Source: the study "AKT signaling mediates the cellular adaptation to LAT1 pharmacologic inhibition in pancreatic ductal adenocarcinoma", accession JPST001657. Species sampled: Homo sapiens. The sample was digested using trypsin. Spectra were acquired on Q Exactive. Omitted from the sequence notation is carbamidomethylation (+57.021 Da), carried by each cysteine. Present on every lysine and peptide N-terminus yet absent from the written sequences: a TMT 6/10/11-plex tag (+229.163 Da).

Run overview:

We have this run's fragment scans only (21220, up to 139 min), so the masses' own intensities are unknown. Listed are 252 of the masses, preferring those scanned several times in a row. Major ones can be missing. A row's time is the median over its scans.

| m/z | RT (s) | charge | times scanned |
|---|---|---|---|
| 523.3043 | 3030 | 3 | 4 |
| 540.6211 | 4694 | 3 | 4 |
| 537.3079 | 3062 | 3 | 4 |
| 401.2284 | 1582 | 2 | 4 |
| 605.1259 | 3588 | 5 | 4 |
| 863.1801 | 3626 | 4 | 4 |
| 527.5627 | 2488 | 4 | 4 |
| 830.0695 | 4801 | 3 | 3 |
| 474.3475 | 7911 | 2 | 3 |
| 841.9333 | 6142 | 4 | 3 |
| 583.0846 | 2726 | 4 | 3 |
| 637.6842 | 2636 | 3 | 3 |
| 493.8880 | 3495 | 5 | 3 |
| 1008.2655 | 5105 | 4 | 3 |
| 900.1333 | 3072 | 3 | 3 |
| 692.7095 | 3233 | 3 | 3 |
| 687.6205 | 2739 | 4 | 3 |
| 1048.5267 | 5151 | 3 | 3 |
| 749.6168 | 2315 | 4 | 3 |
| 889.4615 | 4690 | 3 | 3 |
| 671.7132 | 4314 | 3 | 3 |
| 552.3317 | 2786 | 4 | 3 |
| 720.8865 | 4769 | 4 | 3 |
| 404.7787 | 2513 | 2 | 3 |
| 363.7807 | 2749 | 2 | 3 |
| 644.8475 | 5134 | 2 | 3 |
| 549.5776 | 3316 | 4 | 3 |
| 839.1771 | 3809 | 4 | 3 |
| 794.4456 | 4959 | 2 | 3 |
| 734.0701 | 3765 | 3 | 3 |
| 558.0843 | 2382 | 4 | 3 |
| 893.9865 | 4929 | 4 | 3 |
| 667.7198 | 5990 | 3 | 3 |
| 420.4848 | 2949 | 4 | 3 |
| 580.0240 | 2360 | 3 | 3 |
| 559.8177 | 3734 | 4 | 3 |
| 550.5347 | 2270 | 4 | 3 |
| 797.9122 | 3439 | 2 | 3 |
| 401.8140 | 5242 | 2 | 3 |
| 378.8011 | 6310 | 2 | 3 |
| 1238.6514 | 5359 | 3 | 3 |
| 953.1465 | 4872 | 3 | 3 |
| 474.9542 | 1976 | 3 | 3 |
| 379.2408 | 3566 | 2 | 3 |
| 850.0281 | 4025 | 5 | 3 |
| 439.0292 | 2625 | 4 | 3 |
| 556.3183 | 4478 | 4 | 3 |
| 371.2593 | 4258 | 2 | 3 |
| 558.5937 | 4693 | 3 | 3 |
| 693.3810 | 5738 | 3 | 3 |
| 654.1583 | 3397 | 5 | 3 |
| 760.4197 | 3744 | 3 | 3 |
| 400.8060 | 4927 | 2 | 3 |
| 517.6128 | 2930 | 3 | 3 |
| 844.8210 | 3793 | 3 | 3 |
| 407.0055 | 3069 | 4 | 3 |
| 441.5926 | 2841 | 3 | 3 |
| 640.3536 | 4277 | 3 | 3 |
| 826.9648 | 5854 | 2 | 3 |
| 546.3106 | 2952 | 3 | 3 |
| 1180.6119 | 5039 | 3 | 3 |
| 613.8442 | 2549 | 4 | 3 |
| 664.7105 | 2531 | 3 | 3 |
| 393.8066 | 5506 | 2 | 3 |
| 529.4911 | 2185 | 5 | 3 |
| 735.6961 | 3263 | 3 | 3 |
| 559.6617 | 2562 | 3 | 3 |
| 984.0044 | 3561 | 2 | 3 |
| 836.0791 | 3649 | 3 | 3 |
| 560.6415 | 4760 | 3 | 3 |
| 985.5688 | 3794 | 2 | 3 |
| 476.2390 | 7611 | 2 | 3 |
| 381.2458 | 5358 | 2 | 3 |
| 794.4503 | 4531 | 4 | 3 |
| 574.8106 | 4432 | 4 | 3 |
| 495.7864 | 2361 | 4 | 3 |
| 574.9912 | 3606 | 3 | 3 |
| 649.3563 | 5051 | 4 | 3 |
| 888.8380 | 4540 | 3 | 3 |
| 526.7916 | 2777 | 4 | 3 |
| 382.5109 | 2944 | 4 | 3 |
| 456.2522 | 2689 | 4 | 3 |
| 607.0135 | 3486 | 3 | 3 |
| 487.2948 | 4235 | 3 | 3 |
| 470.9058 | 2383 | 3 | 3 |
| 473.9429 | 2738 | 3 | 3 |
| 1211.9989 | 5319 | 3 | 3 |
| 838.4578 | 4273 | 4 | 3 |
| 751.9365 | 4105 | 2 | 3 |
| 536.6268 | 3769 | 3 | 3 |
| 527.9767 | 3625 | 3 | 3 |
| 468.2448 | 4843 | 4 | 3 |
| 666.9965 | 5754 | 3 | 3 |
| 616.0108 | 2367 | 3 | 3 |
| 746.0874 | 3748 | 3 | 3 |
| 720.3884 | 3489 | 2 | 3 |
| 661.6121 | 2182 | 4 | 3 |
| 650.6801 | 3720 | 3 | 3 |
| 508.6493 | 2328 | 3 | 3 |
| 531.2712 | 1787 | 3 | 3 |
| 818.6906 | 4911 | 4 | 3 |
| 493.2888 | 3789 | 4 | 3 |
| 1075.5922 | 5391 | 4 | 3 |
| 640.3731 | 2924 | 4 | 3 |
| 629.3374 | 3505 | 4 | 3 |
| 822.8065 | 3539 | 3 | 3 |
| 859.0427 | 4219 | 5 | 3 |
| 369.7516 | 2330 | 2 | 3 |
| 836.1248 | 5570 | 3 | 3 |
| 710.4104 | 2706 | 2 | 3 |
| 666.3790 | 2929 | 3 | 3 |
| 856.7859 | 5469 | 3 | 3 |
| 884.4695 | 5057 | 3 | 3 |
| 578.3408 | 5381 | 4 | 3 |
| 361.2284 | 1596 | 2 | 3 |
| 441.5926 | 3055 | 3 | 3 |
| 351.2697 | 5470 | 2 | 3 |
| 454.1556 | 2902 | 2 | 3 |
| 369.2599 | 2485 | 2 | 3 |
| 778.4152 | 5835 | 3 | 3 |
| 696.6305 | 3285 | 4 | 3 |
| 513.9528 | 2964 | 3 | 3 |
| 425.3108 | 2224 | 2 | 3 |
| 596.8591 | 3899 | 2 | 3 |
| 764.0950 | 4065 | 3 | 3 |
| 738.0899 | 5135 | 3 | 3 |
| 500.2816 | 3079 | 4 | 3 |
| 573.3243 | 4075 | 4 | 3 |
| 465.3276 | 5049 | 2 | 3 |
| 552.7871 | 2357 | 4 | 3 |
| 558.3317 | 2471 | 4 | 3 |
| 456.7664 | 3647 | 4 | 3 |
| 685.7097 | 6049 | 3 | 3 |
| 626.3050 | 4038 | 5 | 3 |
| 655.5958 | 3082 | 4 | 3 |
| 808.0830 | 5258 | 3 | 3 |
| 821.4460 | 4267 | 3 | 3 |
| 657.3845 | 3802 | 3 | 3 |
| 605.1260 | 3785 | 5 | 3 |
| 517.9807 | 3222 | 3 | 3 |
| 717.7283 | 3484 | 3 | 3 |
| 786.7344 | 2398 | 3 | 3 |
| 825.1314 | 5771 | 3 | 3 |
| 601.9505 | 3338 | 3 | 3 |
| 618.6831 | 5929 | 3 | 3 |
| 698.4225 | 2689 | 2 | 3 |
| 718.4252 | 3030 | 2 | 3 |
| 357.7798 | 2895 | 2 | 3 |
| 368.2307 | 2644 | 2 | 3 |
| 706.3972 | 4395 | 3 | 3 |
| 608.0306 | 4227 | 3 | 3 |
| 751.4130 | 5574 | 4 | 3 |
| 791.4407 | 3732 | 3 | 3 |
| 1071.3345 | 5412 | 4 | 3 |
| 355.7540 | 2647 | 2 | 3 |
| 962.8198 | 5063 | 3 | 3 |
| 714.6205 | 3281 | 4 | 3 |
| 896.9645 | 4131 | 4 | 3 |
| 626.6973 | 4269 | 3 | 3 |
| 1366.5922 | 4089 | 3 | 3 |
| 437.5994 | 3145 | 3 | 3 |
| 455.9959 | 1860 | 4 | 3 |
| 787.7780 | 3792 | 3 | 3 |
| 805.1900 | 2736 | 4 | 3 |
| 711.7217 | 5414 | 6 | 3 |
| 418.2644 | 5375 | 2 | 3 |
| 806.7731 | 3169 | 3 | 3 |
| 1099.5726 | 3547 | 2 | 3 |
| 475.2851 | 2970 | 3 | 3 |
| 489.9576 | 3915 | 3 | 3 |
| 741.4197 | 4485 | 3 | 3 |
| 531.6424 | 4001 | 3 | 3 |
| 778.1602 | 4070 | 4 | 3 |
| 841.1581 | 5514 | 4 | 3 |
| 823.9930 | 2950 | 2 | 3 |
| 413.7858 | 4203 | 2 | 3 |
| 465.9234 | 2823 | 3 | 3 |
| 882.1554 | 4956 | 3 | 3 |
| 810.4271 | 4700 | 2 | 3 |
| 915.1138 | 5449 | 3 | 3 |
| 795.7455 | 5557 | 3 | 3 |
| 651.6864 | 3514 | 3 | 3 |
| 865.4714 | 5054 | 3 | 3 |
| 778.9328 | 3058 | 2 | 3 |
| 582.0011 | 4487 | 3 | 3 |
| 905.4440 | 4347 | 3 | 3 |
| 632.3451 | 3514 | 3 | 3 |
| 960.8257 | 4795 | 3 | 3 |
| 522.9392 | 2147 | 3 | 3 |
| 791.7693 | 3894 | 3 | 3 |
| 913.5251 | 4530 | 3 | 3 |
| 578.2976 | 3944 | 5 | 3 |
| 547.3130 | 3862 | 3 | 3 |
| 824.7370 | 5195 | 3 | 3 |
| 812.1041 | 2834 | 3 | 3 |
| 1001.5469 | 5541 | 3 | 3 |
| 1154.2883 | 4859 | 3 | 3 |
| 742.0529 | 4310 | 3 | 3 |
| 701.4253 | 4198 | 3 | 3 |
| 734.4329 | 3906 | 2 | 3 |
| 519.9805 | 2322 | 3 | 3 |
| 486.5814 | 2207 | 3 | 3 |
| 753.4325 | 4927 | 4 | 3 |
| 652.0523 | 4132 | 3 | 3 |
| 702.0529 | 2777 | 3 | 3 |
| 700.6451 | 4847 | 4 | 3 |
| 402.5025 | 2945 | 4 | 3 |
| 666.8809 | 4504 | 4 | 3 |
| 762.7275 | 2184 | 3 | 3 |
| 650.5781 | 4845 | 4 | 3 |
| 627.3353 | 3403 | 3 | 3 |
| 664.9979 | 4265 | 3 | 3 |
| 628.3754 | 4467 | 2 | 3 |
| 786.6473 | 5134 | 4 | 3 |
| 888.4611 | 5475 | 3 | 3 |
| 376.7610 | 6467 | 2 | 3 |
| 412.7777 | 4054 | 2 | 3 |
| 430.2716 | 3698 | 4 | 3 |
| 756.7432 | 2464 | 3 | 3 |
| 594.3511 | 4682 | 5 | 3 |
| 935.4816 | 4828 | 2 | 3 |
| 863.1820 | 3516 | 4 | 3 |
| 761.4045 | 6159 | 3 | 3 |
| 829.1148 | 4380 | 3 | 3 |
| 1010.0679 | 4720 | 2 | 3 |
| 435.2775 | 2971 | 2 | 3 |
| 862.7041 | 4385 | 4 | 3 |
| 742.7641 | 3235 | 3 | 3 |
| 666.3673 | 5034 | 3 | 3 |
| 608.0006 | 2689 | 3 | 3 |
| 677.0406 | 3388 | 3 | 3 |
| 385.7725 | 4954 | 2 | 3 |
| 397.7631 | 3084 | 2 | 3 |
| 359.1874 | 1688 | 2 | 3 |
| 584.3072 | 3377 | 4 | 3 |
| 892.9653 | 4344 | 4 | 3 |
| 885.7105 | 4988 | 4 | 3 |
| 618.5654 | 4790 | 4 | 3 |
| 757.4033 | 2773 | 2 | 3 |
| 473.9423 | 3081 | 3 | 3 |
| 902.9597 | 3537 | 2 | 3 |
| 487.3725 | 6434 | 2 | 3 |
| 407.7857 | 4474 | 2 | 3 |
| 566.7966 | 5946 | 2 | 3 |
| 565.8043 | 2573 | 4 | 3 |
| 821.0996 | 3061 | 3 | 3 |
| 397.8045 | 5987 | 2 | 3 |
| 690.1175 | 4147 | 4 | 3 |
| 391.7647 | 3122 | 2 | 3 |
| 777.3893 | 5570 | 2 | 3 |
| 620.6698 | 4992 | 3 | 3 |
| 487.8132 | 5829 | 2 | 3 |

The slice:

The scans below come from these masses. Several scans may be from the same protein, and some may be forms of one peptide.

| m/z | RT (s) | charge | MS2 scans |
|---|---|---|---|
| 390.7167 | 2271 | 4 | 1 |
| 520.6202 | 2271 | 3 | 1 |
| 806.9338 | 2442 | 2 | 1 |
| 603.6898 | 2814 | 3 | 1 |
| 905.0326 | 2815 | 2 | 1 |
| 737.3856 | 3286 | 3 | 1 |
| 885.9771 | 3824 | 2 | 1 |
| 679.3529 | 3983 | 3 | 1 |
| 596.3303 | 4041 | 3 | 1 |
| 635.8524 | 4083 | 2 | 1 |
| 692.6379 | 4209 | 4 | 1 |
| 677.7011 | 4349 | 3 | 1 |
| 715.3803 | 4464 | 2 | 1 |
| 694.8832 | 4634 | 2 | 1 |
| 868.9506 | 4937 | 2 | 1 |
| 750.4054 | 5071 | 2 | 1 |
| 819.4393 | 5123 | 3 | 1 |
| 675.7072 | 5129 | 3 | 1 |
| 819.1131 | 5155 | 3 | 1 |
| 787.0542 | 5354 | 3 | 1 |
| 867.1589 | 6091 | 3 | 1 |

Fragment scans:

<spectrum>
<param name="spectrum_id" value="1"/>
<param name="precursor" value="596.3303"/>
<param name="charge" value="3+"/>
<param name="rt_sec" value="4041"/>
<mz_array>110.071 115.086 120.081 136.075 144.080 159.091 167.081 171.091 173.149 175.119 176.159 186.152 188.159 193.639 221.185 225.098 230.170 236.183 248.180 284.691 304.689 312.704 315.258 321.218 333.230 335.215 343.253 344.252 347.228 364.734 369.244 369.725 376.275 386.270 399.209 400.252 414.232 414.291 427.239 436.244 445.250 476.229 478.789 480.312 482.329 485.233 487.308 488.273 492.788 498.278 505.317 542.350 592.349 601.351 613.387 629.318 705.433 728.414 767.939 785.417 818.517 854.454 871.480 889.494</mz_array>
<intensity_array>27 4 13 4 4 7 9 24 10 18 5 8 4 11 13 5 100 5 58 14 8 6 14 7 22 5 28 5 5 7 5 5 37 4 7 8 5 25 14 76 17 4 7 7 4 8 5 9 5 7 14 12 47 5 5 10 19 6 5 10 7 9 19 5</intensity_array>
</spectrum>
Best match: RIS[Phospho]TSDILSEK
How sure: 95%
Other contenders: nothing close
Peak identities: tag ion (230.170), b6-H3PO4 2+ (436.244), y3 (592.349), y1 (376.275), y4 (705.433), b6-H3PO4 (871.480), b3-H3PO4 2+ (284.691), y2 (505.317), b1 2+ (193.639), b6 2+ (485.233), y5 (818.517), b7-H3PO4 2+ (492.788), b4-H3PO4 2+ (335.215), y2-H2O (487.308), b1 (386.270), b6-H2O 2+ (476.229), b2-NH3 (482.329)

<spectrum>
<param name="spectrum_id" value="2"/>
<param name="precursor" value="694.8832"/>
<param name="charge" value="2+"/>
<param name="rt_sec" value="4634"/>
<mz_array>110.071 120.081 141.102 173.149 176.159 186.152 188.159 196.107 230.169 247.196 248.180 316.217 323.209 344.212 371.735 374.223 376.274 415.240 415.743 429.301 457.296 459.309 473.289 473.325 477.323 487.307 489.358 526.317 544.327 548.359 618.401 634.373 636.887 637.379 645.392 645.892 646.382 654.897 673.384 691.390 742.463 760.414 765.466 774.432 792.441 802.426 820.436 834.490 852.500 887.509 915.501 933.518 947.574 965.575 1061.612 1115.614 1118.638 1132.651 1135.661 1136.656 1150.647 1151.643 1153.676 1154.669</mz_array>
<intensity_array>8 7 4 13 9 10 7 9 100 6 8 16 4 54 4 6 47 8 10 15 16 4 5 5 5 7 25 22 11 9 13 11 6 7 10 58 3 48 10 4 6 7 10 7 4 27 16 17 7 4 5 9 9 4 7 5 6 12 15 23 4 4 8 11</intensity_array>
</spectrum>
Best match: NLS[Phospho]FEIK
How sure: 99%
Other contenders: nothing close
Peak identities: tag ion (230.169), p-H3PO4 2+ (645.892), b1 (344.212), y1 (376.274), b5-H3PO4 (802.426), y2 (489.358), b3-H3PO4 (526.317), y5-H3PO4 (834.490), a1 (316.217), b2 (457.296), a2 (429.301), y3 (618.401), b4-H3PO4 (673.384), y4 (765.466), y6-H3PO4 (947.574), immonium F (120.081)

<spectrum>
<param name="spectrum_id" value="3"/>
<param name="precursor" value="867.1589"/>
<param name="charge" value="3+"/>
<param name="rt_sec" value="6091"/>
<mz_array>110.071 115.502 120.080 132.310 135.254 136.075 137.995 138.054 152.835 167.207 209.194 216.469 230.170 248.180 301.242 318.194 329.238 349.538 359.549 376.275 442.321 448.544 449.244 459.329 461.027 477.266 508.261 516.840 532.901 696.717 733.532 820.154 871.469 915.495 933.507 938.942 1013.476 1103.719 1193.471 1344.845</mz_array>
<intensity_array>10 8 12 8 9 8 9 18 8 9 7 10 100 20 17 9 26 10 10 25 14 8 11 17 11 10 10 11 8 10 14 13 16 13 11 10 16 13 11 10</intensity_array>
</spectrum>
Best match: unknown

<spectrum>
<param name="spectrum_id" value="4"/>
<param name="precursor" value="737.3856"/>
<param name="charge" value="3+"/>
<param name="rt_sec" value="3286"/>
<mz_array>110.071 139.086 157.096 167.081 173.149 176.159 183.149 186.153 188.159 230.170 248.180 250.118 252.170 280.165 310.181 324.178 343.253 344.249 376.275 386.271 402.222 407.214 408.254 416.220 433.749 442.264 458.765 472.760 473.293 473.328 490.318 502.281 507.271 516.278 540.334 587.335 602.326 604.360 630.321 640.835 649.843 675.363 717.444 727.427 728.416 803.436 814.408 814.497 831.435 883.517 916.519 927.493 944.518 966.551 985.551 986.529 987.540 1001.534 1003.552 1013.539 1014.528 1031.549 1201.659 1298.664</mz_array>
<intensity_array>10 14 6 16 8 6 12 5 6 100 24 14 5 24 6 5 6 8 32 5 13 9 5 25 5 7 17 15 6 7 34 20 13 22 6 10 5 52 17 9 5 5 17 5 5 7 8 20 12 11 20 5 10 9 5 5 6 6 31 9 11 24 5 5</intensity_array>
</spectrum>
Best match: RTCPSLSPTS[Phospho]PLNNK
How sure: 95%
Other contenders: nothing close
Peak identities: tag ion (230.170), y3 (604.360), y2 (490.318), y1 (376.275), a7 (1003.552), b5 2+ (416.220), b7 (1031.549), b7 2+ (516.278), a6 (916.519), y5 (814.497), y4 (717.444), b3-NH3 (630.321), b6 2+ (472.760), b7-H2O 2+ (507.271), b5 (831.435), y6-H3PO4 (883.517), b7-NH3 (1014.528), b6 (944.518), y3-NH3 (587.335), b7-H2O (1013.539), b5-H2O 2+ (407.214), b5-NH3 (814.408), y6-H3PO4 2+ (442.264), a5 (803.436), y2-NH3 (473.293), b10-H3PO4 2+ (649.843), b10-H3PO4 (1298.664), b1 (386.271), b3 2+ (324.178), b6-NH3 (927.493)

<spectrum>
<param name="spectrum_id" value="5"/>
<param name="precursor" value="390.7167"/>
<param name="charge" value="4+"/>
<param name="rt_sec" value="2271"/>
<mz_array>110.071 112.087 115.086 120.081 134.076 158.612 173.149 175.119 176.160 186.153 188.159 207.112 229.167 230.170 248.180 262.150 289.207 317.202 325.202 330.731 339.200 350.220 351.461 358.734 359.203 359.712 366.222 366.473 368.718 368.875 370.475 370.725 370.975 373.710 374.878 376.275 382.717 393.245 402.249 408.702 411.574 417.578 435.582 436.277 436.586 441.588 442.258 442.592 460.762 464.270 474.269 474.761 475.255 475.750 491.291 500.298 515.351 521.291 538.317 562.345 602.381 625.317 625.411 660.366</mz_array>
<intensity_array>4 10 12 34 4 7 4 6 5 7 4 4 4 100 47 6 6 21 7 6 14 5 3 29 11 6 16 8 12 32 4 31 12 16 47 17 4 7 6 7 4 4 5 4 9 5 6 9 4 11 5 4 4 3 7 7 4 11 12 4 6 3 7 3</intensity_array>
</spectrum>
Best match: SFGRS[Phospho]PSRK
How sure: 99%
Other contenders: nothing close
Peak identities: tag ion (230.170), immonium F (120.081), y4 2+ (358.734), b1 (317.202), y1 (376.275), b5-H3PO4 2+ (373.710), p-H3PO4 4+ (366.222), b4 2+ (339.200), b2 (464.270), b3 (521.291), immonium R-NH3 (112.087), p-H3PO4 4+ M+1 (366.473), y5-H3PO4 2+ (393.245), a1 (289.207), y3-NH3 (602.381), y4-NH3 2+ (350.220), a2 (436.277), y2-NH3 (515.351), b4-NH3 (660.366)

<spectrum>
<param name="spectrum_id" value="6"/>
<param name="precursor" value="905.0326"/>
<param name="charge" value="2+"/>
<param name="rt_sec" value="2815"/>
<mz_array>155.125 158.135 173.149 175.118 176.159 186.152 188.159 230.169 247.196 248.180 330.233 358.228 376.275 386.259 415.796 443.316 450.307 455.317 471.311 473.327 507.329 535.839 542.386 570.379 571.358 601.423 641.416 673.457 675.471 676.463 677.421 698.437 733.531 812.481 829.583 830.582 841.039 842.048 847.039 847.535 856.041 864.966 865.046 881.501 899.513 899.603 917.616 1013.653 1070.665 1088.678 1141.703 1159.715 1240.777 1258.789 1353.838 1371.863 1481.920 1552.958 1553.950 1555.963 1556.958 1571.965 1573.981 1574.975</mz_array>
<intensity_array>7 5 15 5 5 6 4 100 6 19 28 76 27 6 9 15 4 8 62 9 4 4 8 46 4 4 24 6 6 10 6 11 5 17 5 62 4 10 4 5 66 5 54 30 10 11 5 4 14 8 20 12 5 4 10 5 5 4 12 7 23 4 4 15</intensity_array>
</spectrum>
Best match: QLVAGNS[Phospho]PKK
How sure: 99%
Other contenders: nothing close
Peak identities: tag ion (230.169), b1 (358.228), p-H3PO4 2+ (856.041), y3 (830.582), b2 (471.311), b3 (570.379), b7-H3PO4 (881.501), a1 (330.233), y1 (376.275), b4 (641.416), y7-H3PO4 (1141.703), b6 (812.481), a2 (443.316), y6-H3PO4 (1070.665), b5 (698.437), y4-H3PO4 (899.603), a3 (542.386), int. PK (455.317), y8-H3PO4 (1240.777), y2 (733.531), y6-H3PO4 2+ (535.839), y7-H3PO4 2+ (571.358), y5-H3PO4 (1013.653), y5-H3PO4 2+ (507.329)

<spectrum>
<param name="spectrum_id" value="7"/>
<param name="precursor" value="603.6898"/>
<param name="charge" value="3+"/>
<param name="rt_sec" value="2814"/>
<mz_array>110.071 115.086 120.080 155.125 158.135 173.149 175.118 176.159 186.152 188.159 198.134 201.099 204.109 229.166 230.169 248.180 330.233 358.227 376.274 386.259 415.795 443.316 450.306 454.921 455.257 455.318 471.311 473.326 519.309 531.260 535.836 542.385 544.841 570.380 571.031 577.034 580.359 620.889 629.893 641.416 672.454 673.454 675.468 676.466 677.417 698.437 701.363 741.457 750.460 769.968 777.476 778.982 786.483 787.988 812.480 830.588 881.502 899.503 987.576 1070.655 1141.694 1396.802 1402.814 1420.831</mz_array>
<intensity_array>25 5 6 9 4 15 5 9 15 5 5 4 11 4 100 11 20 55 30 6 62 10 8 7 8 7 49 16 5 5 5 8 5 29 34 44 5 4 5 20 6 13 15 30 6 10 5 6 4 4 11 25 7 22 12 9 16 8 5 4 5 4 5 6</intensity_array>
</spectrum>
Same neutral mass as scan 6, in a different charge state and at about the same time. Shared peaks include scan 6's b1, b2, b3, b4, b5, b6, y1 and y3.
Best match: QLVAGNS[Phospho]PKK
How sure: 98%
Other contenders: nothing close
Peak identities: tag ion (230.169), y3 2+ (415.795), b1 (358.227), b2 (471.311), p-H3PO4 3+ (571.031), y1 (376.274), b3 (570.380), b4 (641.416), a1 (330.233), b7-H3PO4 (881.502), b6 (812.480), b5 (698.437), a2 (443.316), y3 (830.588), y4-H3PO4 2+ (450.306), a3 (542.385), int. PK (455.318), y6-H3PO4 2+ (535.836), y8-H3PO4 2+ (620.889)

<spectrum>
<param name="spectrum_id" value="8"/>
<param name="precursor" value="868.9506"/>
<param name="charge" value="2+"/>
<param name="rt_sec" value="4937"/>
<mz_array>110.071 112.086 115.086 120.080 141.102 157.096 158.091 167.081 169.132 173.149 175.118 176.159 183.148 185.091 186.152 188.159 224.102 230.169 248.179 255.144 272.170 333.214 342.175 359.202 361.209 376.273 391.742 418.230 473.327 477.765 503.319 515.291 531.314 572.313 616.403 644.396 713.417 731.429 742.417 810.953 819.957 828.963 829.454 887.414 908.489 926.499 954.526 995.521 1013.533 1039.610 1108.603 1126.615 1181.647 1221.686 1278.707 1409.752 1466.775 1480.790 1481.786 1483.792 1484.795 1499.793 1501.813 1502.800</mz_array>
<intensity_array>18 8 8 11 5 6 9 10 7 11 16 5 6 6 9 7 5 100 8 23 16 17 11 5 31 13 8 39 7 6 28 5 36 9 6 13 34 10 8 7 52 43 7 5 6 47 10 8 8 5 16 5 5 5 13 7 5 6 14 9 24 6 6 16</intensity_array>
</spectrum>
Best match: MGLLS[Phospho]PSGIGGVSPR
How sure: 98%
Other contenders: nothing close
Peak identities: tag ion (230.169), p-H3PO4 2+ (819.957), y10 (926.499), b2 (418.230), b3 (531.314), b5-H3PO4 (713.417), b1 (361.209), a3 (503.319), y2-NH3 (255.144), a1 (333.214), y1 (175.118), y2 (272.170), y12-H3PO4 (1108.603), y14-H3PO4 (1278.707), b4 (644.396), y3-NH3 (342.175), int. PS-H2O (167.081), b8-H3PO4 (954.526), y6 (572.313), y1-NH3 (158.091), y8 (742.417), y11-H3PO4 (995.521), immonium R-NH3 (112.086), y9 (829.454), y10-H2O (908.489), int. GV (157.096), int. PS (185.091), a4 (616.403), y13-H3PO4 (1221.686), y3 (359.202), b11-H3PO4 (1181.647), y5 (515.291)

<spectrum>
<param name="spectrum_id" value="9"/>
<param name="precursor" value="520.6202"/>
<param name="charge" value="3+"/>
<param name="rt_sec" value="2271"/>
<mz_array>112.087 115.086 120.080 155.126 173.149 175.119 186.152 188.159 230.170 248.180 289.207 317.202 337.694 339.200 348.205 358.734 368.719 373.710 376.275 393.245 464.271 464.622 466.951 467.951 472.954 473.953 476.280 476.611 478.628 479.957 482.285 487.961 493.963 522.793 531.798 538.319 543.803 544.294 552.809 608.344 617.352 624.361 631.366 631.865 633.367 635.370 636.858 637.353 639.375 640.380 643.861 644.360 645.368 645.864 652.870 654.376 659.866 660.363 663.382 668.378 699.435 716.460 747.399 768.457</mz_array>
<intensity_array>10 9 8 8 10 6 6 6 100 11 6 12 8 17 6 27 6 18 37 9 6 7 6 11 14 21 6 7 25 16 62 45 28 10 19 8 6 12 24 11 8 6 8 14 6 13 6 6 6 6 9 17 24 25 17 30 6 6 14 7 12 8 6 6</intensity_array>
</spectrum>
The same neutral mass as scan 5, at another charge and at about the same time. Shared peaks include scan 5's b1, b2, b4 2+, y1 and y4 2+.
Best match: SFGRS[Phospho]PSRK
How sure: 99%
Other contenders: nothing close
Peak identities: tag ion (230.170), p-H3PO4 3+ (487.961), y1 (376.275), y4 2+ (358.734), b5-H3PO4 2+ (373.710), b4 2+ (339.200), y4-NH3 (699.435), b1 (317.202), immonium R-NH3 (112.087), y5-H3PO4 2+ (393.245), immonium F (120.080), y4 (716.460), b8-H3PO4 2+ (543.803), b4-NH3 (660.363), b2 (464.271), a1 (289.207)

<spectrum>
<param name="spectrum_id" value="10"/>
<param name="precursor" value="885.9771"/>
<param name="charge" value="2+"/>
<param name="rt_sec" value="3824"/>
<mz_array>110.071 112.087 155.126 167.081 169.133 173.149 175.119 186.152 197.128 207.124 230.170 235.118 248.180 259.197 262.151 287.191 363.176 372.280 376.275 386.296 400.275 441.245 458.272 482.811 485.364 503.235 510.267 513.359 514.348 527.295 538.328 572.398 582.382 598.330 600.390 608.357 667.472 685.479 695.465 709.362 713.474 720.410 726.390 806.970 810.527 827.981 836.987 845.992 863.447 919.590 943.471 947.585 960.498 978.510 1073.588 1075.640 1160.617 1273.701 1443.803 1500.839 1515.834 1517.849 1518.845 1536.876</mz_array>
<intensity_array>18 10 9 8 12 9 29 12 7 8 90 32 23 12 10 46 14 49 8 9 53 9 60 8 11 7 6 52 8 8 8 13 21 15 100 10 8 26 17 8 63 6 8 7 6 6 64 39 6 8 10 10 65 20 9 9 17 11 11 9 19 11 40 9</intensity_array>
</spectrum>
Best match: GILSLPHQAS[Phospho]PVSR
How sure: 99%
Other contenders: nothing close
Peak identities: b4 (600.390), tag ion (230.170), y9-H3PO4 (960.498), p-H3PO4 2+ (836.987), b5 (713.474), y4 (458.272), b2 (400.275), b3 (513.359), a2 (372.280), b1 (287.191), int. PH (235.118), y1 (175.119), a5 (685.479), b4-H2O (582.382), immonium H (110.071), y11-H3PO4 (1160.617), b5-H2O (695.465), y6-H3PO4 (598.330), int. PHQ (363.176), a4 (572.398), a1 (259.197), int. PV-CO (169.133), a3 (485.364), y12-H3PO4 (1273.701), b10-H3PO4 2+ (608.357), y2 (262.151), b7 (947.585), immonium R-NH3 (112.087), b8 (1075.640), y10-H3PO4 (1073.588), y4-NH3 (441.245), y5-H3PO4 (527.295), int. PH-CO (207.124), y7-H3PO4 (726.390), a7 (919.590), b8 2+ (538.328), int. PV (197.128), b6 (810.527), y8-H3PO4 (863.447)

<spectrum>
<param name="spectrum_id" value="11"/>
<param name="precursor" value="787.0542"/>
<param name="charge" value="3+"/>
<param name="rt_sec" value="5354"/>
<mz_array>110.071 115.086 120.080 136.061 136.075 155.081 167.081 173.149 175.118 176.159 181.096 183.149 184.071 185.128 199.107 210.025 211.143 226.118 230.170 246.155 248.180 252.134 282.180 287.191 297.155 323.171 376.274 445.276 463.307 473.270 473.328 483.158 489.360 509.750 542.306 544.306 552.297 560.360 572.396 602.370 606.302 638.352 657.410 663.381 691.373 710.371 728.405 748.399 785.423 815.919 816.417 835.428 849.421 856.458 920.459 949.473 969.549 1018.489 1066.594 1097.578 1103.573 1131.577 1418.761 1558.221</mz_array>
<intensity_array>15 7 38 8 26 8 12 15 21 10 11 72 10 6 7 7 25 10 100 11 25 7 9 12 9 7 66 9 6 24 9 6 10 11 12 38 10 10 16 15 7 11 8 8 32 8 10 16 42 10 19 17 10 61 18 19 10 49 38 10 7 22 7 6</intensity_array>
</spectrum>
Best match: GWAFGSNS[Phospho]LPIAGSVGM[Oxidation]GVAR
How sure: 99%
Other contenders: nothing close
Peak identities: tag ion (230.170), y10-CH4SO (856.458), b8-H3PO4 (1018.489), y9-CH4SO (785.423), immonium F (120.080), b3 (544.306), y12-CH4SO (1066.594), b4 (691.373), b2 (473.270), b9-H3PO4 (1131.577), y1 (175.118), b7 (949.473), y10 (920.459), b6 (835.428), b5 (748.399), b1 (287.191), y6-CH4SO (542.306), y2 (246.155), y9 (849.421), y11-CH4SO (969.549), y8-CH4SO (728.405), int. PIA (282.180), a2 (445.276), a4 (663.381), y6 (606.302)

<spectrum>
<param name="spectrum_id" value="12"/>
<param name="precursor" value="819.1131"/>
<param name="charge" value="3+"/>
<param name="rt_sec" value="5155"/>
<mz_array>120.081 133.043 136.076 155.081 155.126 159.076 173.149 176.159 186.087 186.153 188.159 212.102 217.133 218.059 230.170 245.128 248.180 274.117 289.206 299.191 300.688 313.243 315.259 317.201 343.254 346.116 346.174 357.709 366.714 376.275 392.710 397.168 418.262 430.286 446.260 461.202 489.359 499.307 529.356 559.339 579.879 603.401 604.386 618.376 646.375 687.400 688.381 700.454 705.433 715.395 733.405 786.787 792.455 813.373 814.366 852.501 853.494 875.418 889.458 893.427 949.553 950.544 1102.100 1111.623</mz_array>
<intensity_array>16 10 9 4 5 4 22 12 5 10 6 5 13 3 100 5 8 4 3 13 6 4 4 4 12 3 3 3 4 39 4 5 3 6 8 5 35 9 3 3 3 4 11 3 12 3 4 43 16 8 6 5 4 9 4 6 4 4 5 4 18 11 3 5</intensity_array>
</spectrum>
Best match: S[Phospho]FLESNYFTKPNLK
How sure: 98%
Other contenders: nothing close
Peak identities: tag ion (230.170), y4 (700.454), y1 (376.275), y2 (489.359), immonium F (120.081), immonium Y (136.076), b2-H3PO4 (446.260), b6-H3PO4 (889.458), b1 (397.168), y3 (603.401), b4-H3PO4 (688.381), b3-H3PO4 (559.339), y5 2+ (529.356), y6 2+ (579.879)

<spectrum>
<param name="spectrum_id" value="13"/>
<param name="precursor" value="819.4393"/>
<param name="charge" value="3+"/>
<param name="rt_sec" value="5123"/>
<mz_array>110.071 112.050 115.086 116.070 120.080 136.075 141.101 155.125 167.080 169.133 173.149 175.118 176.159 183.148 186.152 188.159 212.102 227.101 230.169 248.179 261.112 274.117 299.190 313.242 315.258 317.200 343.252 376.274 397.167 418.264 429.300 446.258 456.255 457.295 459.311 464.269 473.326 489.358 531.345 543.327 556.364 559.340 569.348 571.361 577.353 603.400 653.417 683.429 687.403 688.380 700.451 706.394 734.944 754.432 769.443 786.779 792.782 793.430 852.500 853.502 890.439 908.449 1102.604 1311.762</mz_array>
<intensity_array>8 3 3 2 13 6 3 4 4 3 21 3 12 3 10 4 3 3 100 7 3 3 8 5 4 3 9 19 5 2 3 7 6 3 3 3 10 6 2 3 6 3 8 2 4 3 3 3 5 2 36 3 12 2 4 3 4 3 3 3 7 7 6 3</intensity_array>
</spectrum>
Against scan 12, this peptide measures about 0.98 Da heavier. The peaks in common include that scan's y1, y2, y3 and y4.
Best match: SFLES[Phospho]N[Deamidated]YFTKPNLK
How sure: 85%
Other contenders: nothing close
Peak identities: tag ion (230.169), y4 (700.451), y1 (376.274), immonium F (120.080), y8 2+ (734.944), b6-H3PO4 (890.439), b2-H2O (446.258), y2 (489.358), immonium Y (136.075), int. TKP (556.364), b3 (577.353), int. YFTK (769.443), y3 (603.400), y7 2+ (653.417), b3-H2O (559.340), b2 (464.269), b1 (317.200), p-H3PO4 3+ (786.779), b4 (706.394), y4-NH3 (683.429), b4-H2O (688.380)

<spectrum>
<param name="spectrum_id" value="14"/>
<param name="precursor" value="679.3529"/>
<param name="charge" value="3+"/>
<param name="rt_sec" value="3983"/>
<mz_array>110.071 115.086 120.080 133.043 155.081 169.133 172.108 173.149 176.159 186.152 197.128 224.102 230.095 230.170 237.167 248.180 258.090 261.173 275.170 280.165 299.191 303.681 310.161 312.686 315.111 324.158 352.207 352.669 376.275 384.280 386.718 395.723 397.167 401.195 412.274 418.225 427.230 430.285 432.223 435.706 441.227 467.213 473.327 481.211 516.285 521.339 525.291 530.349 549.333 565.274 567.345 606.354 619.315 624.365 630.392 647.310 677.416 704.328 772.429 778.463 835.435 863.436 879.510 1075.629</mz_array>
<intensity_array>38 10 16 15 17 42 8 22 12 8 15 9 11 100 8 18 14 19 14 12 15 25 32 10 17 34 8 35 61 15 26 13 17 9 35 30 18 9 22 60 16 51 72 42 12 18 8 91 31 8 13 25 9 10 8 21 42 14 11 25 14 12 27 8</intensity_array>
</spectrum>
Best match: S[Phospho]LHGPCPVTTFGPK
How sure: 99%
Other contenders: nothing close
Peak identities: tag ion (230.170), y3 (530.349), y2 (473.327), y1 (376.275), y4 (677.416), int. PV-CO (169.133), b6 2+ (481.211), immonium H (110.071), b4 2+ (352.669), b2-H3PO4 (412.274), b3 2+ (324.158), b3-H3PO4 (549.333), y6 (879.510), b4-H3PO4 (606.354), b4-H3PO4 2+ (303.681), y5 (778.463), b6-H3PO4 2+ (432.223), b3 (647.310), int. GP (155.081), int. GPC (315.111), b1 (397.167), immonium F (120.080), int. PV (197.128), immonium C(cam) (133.043), b4 (704.328), b3-H3PO4 2+ (275.170), int. PC (258.090), b6-H3PO4 (863.436), int. PC-CO (230.095), b5 2+ (401.195), a3 (619.315), y2 2+ (237.167), b5-H3PO4 2+ (352.207), y8 (1075.629)

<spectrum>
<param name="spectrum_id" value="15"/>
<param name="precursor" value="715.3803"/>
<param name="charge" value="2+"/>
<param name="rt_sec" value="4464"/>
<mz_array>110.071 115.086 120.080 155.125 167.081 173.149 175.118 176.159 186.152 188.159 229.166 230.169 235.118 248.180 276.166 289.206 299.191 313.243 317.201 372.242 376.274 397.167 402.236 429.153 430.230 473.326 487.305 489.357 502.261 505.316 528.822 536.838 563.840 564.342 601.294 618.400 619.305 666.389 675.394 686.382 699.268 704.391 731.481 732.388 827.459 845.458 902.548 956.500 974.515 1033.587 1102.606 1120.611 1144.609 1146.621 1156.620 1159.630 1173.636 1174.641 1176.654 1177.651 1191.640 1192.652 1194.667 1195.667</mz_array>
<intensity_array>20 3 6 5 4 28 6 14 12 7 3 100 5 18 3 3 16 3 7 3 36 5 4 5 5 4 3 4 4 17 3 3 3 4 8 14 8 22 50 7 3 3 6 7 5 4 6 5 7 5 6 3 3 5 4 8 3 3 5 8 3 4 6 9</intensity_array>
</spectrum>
Best match: S[Phospho]MGNLLEK
How sure: 99%
Other contenders: nothing close
Peak identities: tag ion (230.169), y1 (376.274), p-H3PO4 2+ (666.389), y2 (505.316), y3 (618.400), b4-H3PO4 (601.294), y6 (902.548), y4 (731.481), b2-H3PO4 (430.230), b1 (397.167), y7 (1033.587), b6-H3PO4 (827.459), b7-H3PO4 (956.500), b4 (699.268), y2-H2O (487.305)

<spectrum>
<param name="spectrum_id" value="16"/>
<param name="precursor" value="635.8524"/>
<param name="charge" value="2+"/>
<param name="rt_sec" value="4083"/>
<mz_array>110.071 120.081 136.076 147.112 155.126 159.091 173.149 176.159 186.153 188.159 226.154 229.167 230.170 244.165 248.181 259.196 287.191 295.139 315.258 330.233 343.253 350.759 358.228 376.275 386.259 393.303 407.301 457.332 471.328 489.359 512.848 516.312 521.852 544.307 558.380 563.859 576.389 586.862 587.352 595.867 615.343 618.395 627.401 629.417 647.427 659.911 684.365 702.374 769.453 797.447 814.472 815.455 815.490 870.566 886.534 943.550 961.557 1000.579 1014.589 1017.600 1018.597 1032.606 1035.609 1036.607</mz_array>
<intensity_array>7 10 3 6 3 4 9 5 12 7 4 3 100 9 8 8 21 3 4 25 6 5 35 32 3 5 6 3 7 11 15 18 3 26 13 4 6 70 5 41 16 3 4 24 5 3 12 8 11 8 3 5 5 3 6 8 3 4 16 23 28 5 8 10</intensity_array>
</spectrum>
Best match: GAWAS[Phospho]LK
How sure: 99%
Other contenders: nothing close
Peak identities: tag ion (230.170), p-H3PO4 2+ (586.862), b2 (358.228), y1 (376.275), b3 (544.307), a2 (330.233), y4-H3PO4 (629.417), b1 (287.191), a3 (516.312), b4 (615.343), y3-H3PO4 (558.380), b5-H3PO4 (684.365), y2 (489.359), b6-H3PO4 (797.447), a1 (259.196), y6-H3PO4 (886.534), y5-H3PO4 (815.490), a4 (587.352), immonium W (159.091)

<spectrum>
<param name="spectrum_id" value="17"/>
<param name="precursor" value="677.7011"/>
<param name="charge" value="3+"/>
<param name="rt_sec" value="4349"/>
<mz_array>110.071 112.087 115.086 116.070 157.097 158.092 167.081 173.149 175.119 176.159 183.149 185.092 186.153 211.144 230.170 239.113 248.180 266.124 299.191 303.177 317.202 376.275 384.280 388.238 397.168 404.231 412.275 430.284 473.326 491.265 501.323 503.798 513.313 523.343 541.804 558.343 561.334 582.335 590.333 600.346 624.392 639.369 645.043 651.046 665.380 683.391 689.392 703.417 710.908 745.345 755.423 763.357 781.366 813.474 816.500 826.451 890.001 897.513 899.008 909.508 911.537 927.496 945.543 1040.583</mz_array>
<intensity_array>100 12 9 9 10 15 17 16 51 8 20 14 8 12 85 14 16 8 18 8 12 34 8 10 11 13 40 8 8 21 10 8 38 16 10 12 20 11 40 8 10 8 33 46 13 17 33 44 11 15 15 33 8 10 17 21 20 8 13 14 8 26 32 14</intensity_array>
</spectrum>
Best match: SSSVLLEHLRS[Phospho]PLGAR
How sure: 99%
Other contenders: nothing close
Peak identities: immonium H (110.071), tag ion (230.170), y1 (175.119), b5 (703.417), b4 (590.333), y5 (513.313), p-H3PO4 3+ (645.043), b7 (945.543), b3 (491.265), b6 (816.500), y1-NH3 (158.092), b2 (404.231), b1 (317.202), immonium R-NH3 (112.087), b11-H3PO4 2+ (710.908), y6-H3PO4 (582.335), b8 2+ (541.804), y3 (303.177)

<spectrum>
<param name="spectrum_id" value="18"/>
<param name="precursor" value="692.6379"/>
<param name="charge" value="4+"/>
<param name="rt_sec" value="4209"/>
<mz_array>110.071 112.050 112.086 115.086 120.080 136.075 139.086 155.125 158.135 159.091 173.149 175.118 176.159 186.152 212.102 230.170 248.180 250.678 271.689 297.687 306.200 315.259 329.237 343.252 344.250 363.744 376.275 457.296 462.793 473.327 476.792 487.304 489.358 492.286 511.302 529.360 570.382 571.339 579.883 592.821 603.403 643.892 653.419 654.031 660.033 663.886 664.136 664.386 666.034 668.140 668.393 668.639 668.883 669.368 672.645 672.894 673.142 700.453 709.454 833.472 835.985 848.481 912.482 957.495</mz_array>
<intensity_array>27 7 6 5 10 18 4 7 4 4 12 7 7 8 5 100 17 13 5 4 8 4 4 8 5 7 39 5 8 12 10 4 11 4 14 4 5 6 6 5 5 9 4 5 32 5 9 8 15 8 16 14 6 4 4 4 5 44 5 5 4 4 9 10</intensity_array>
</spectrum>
Against scan 12, this peptide measures about 312.21 Da heavier. Recurring here: scan 12's y1, y2, y3, y4, y5 2+ and y6 2+.
Best match: RRS[Phospho]FLESNYFTKPNLK
How sure: 70%
Other contenders: RRSFLES[Phospho]NYFTKPNLK (20%)
These differ only in where the modification sits.
Peak identities, taking the likeliest candidate: tag ion (230.170), y4 (700.453), y1 (376.275), immonium Y (136.075), p-H3PO4 4+ M+1 (668.393), p-H3PO4 4+ M+2 (668.639), y2 (489.358), immonium F (120.080), p-H3PO4 4+ (668.140), b3-H3PO4 2+ (306.200), y6 2+ (579.883), immonium R-NH3 (112.086), b2 2+ (271.689), y3 (603.403), y5 2+ (529.360), y7 2+ (653.419)

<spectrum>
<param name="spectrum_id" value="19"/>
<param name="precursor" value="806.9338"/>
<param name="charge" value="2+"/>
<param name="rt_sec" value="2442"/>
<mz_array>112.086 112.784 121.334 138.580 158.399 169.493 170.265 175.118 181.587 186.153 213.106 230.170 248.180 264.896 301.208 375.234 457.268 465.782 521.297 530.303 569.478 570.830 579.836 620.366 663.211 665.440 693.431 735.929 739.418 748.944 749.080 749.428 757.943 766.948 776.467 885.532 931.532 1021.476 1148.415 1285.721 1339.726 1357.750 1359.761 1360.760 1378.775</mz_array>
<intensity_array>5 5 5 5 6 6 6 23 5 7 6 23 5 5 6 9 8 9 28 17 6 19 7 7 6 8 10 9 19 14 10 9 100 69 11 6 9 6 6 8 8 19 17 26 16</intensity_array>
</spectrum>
Best match: not identified

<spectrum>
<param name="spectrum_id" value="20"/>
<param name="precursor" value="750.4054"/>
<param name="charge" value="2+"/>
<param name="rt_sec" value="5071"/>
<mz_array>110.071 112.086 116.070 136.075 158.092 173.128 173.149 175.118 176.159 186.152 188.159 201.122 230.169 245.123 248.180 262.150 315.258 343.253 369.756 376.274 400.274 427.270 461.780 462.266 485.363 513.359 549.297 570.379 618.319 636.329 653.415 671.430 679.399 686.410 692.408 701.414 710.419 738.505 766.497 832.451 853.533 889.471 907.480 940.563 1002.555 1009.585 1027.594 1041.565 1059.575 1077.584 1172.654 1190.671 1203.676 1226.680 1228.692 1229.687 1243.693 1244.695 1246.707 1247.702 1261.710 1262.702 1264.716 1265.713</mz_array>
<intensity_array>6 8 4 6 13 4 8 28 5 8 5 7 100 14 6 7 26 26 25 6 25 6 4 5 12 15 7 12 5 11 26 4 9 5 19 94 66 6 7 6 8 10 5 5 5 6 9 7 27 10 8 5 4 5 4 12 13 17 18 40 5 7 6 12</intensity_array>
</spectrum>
Best match: LGLGTLS[Phospho]SSLSR
How sure: 50%
Other contenders: LGLGT[Phospho]LSSSLSR (50%)
These differ only in where the modification sits.
Peak identities, taking the likeliest candidate: tag ion (230.169), p-H3PO4 2+ (701.414), y1 (175.118), y11-H3PO4 (1059.575), b5-H2O (653.415), b1 (343.253), a1 (315.258), b2 (400.274), b3 (513.359), y2-NH3 (245.123), y1-NH3 (158.092), a3 (485.363), b4 (570.379), y9-H3PO4 (889.471), b9-H3PO4 (1027.594), b7-H3PO4 (853.533), immonium R-NH3 (112.086), y2 (262.150), b6-H2O (766.497), y5 (549.297), int. SL (201.122), y8-H3PO4 (832.451), y10-H3PO4 (1002.555), y4 (462.266), b8-H3PO4 (940.563), y6-H3PO4 (618.319), int. SL-CO (173.128), b5 (671.430)

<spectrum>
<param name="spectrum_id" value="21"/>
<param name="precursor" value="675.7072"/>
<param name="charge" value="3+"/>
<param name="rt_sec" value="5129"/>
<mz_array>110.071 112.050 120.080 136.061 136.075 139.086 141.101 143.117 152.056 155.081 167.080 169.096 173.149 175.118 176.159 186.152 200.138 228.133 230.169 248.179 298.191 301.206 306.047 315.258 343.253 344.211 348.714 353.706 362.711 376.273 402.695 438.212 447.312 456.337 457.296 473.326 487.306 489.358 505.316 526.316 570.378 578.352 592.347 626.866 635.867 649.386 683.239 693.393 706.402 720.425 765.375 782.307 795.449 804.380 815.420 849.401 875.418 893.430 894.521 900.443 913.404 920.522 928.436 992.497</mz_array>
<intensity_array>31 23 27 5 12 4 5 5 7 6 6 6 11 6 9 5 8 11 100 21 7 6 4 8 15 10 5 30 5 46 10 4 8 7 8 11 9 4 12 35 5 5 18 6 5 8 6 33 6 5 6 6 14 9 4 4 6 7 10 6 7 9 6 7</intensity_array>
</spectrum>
Best match: NLS[Phospho]PTAVINITSEK
How sure: 99%
Other contenders: nothing close
Peak identities: tag ion (230.169), y1 (376.273), b3-H3PO4 (526.316), y4 (693.393), y3 (592.347), b6-H3PO4 (795.449), y2 (505.316), b1 (344.211), b7-H3PO4 (894.521), b5-H2O (804.380), y2-H2O (487.306), y6 (920.522), b2 (457.296), b6 (893.430), b7 (992.497), b6-H2O (875.418)

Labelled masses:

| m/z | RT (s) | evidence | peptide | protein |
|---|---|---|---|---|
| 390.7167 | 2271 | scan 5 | SFGRS[Phospho]PSRK | ZFC3H1 |
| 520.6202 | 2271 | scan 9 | SFGRS[Phospho]PSRK | ZFC3H1 |
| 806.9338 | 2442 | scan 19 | unassigned | - |
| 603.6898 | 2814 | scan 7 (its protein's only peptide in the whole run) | QLVAGNS[Phospho]PKK | RRP36 (rests on one peptide) |
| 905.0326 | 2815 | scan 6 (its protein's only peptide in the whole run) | QLVAGNS[Phospho]PKK | RRP36 (rests on one peptide) |
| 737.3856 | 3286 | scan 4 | RTCPSLSPTS[Phospho]PLNNK | PIAS1 |
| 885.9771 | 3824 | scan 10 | GILSLPHQAS[Phospho]PVSR | PIAS1 |
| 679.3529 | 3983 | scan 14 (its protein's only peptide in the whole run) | S[Phospho]LHGPCPVTTFGPK | NADK (rests on one peptide) |
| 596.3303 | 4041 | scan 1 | RIS[Phospho]TSDILSEK | ZFC3H1 |
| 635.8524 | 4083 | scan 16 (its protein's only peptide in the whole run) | GAWAS[Phospho]LK | AKAP5 (rests on one peptide) |
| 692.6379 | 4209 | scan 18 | RRS[Phospho]FLESNYFTKPNLK (site uncertain) | ZFC3H1 |
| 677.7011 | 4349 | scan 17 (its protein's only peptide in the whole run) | SSSVLLEHLRS[Phospho]PLGAR | ZNF629 (rests on one peptide) |
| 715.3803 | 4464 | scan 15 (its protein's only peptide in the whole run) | S[Phospho]MGNLLEK | PKP2 (rests on one peptide) |
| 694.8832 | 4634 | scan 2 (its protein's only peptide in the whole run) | NLS[Phospho]FEIK | PTPN12 (rests on one peptide) |
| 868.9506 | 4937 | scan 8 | MGLLS[Phospho]PSGIGGVSPR | SAMD4B |
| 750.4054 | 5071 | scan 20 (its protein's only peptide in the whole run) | LGLGTLS[Phospho]SSLSR (site uncertain) | SBF1 (rests on one peptide) |
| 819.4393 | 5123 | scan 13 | SFLES[Phospho]N[Deamidated]YFTKPNLK | ZFC3H1 |
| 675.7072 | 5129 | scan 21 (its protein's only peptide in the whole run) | NLS[Phospho]PTAVINITSEK | APBB2 (or a close relative) (rests on one peptide) |
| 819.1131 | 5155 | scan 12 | S[Phospho]FLESNYFTKPNLK | ZFC3H1 |
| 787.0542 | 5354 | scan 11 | GWAFGSNS[Phospho]LPIAGSVGM[Oxidation]GVAR | SAMD4B |
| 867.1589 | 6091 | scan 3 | unassigned | - |

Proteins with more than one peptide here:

- Scans 1, 5, 9, 12, 13 and 18: 4 peptides of Zinc finger C3H1 domain-containing protein (ZFC3H1, O60293). These scans cover residues 202-210, 350-360 and 1044-1059 of its 1989 residues.
- Scans 4 and 10: 2 peptides of E3 SUMO-protein ligase PIAS1 (PIAS1, O75925). These scans cover residues 479-507 of its 651 residues.
- Scans 8 and 11: 2 peptides of Protein Smaug homolog 2 (SAMD4B, Q5PRF9). These scans cover residues 550-570 and 588-602 of its 694 residues.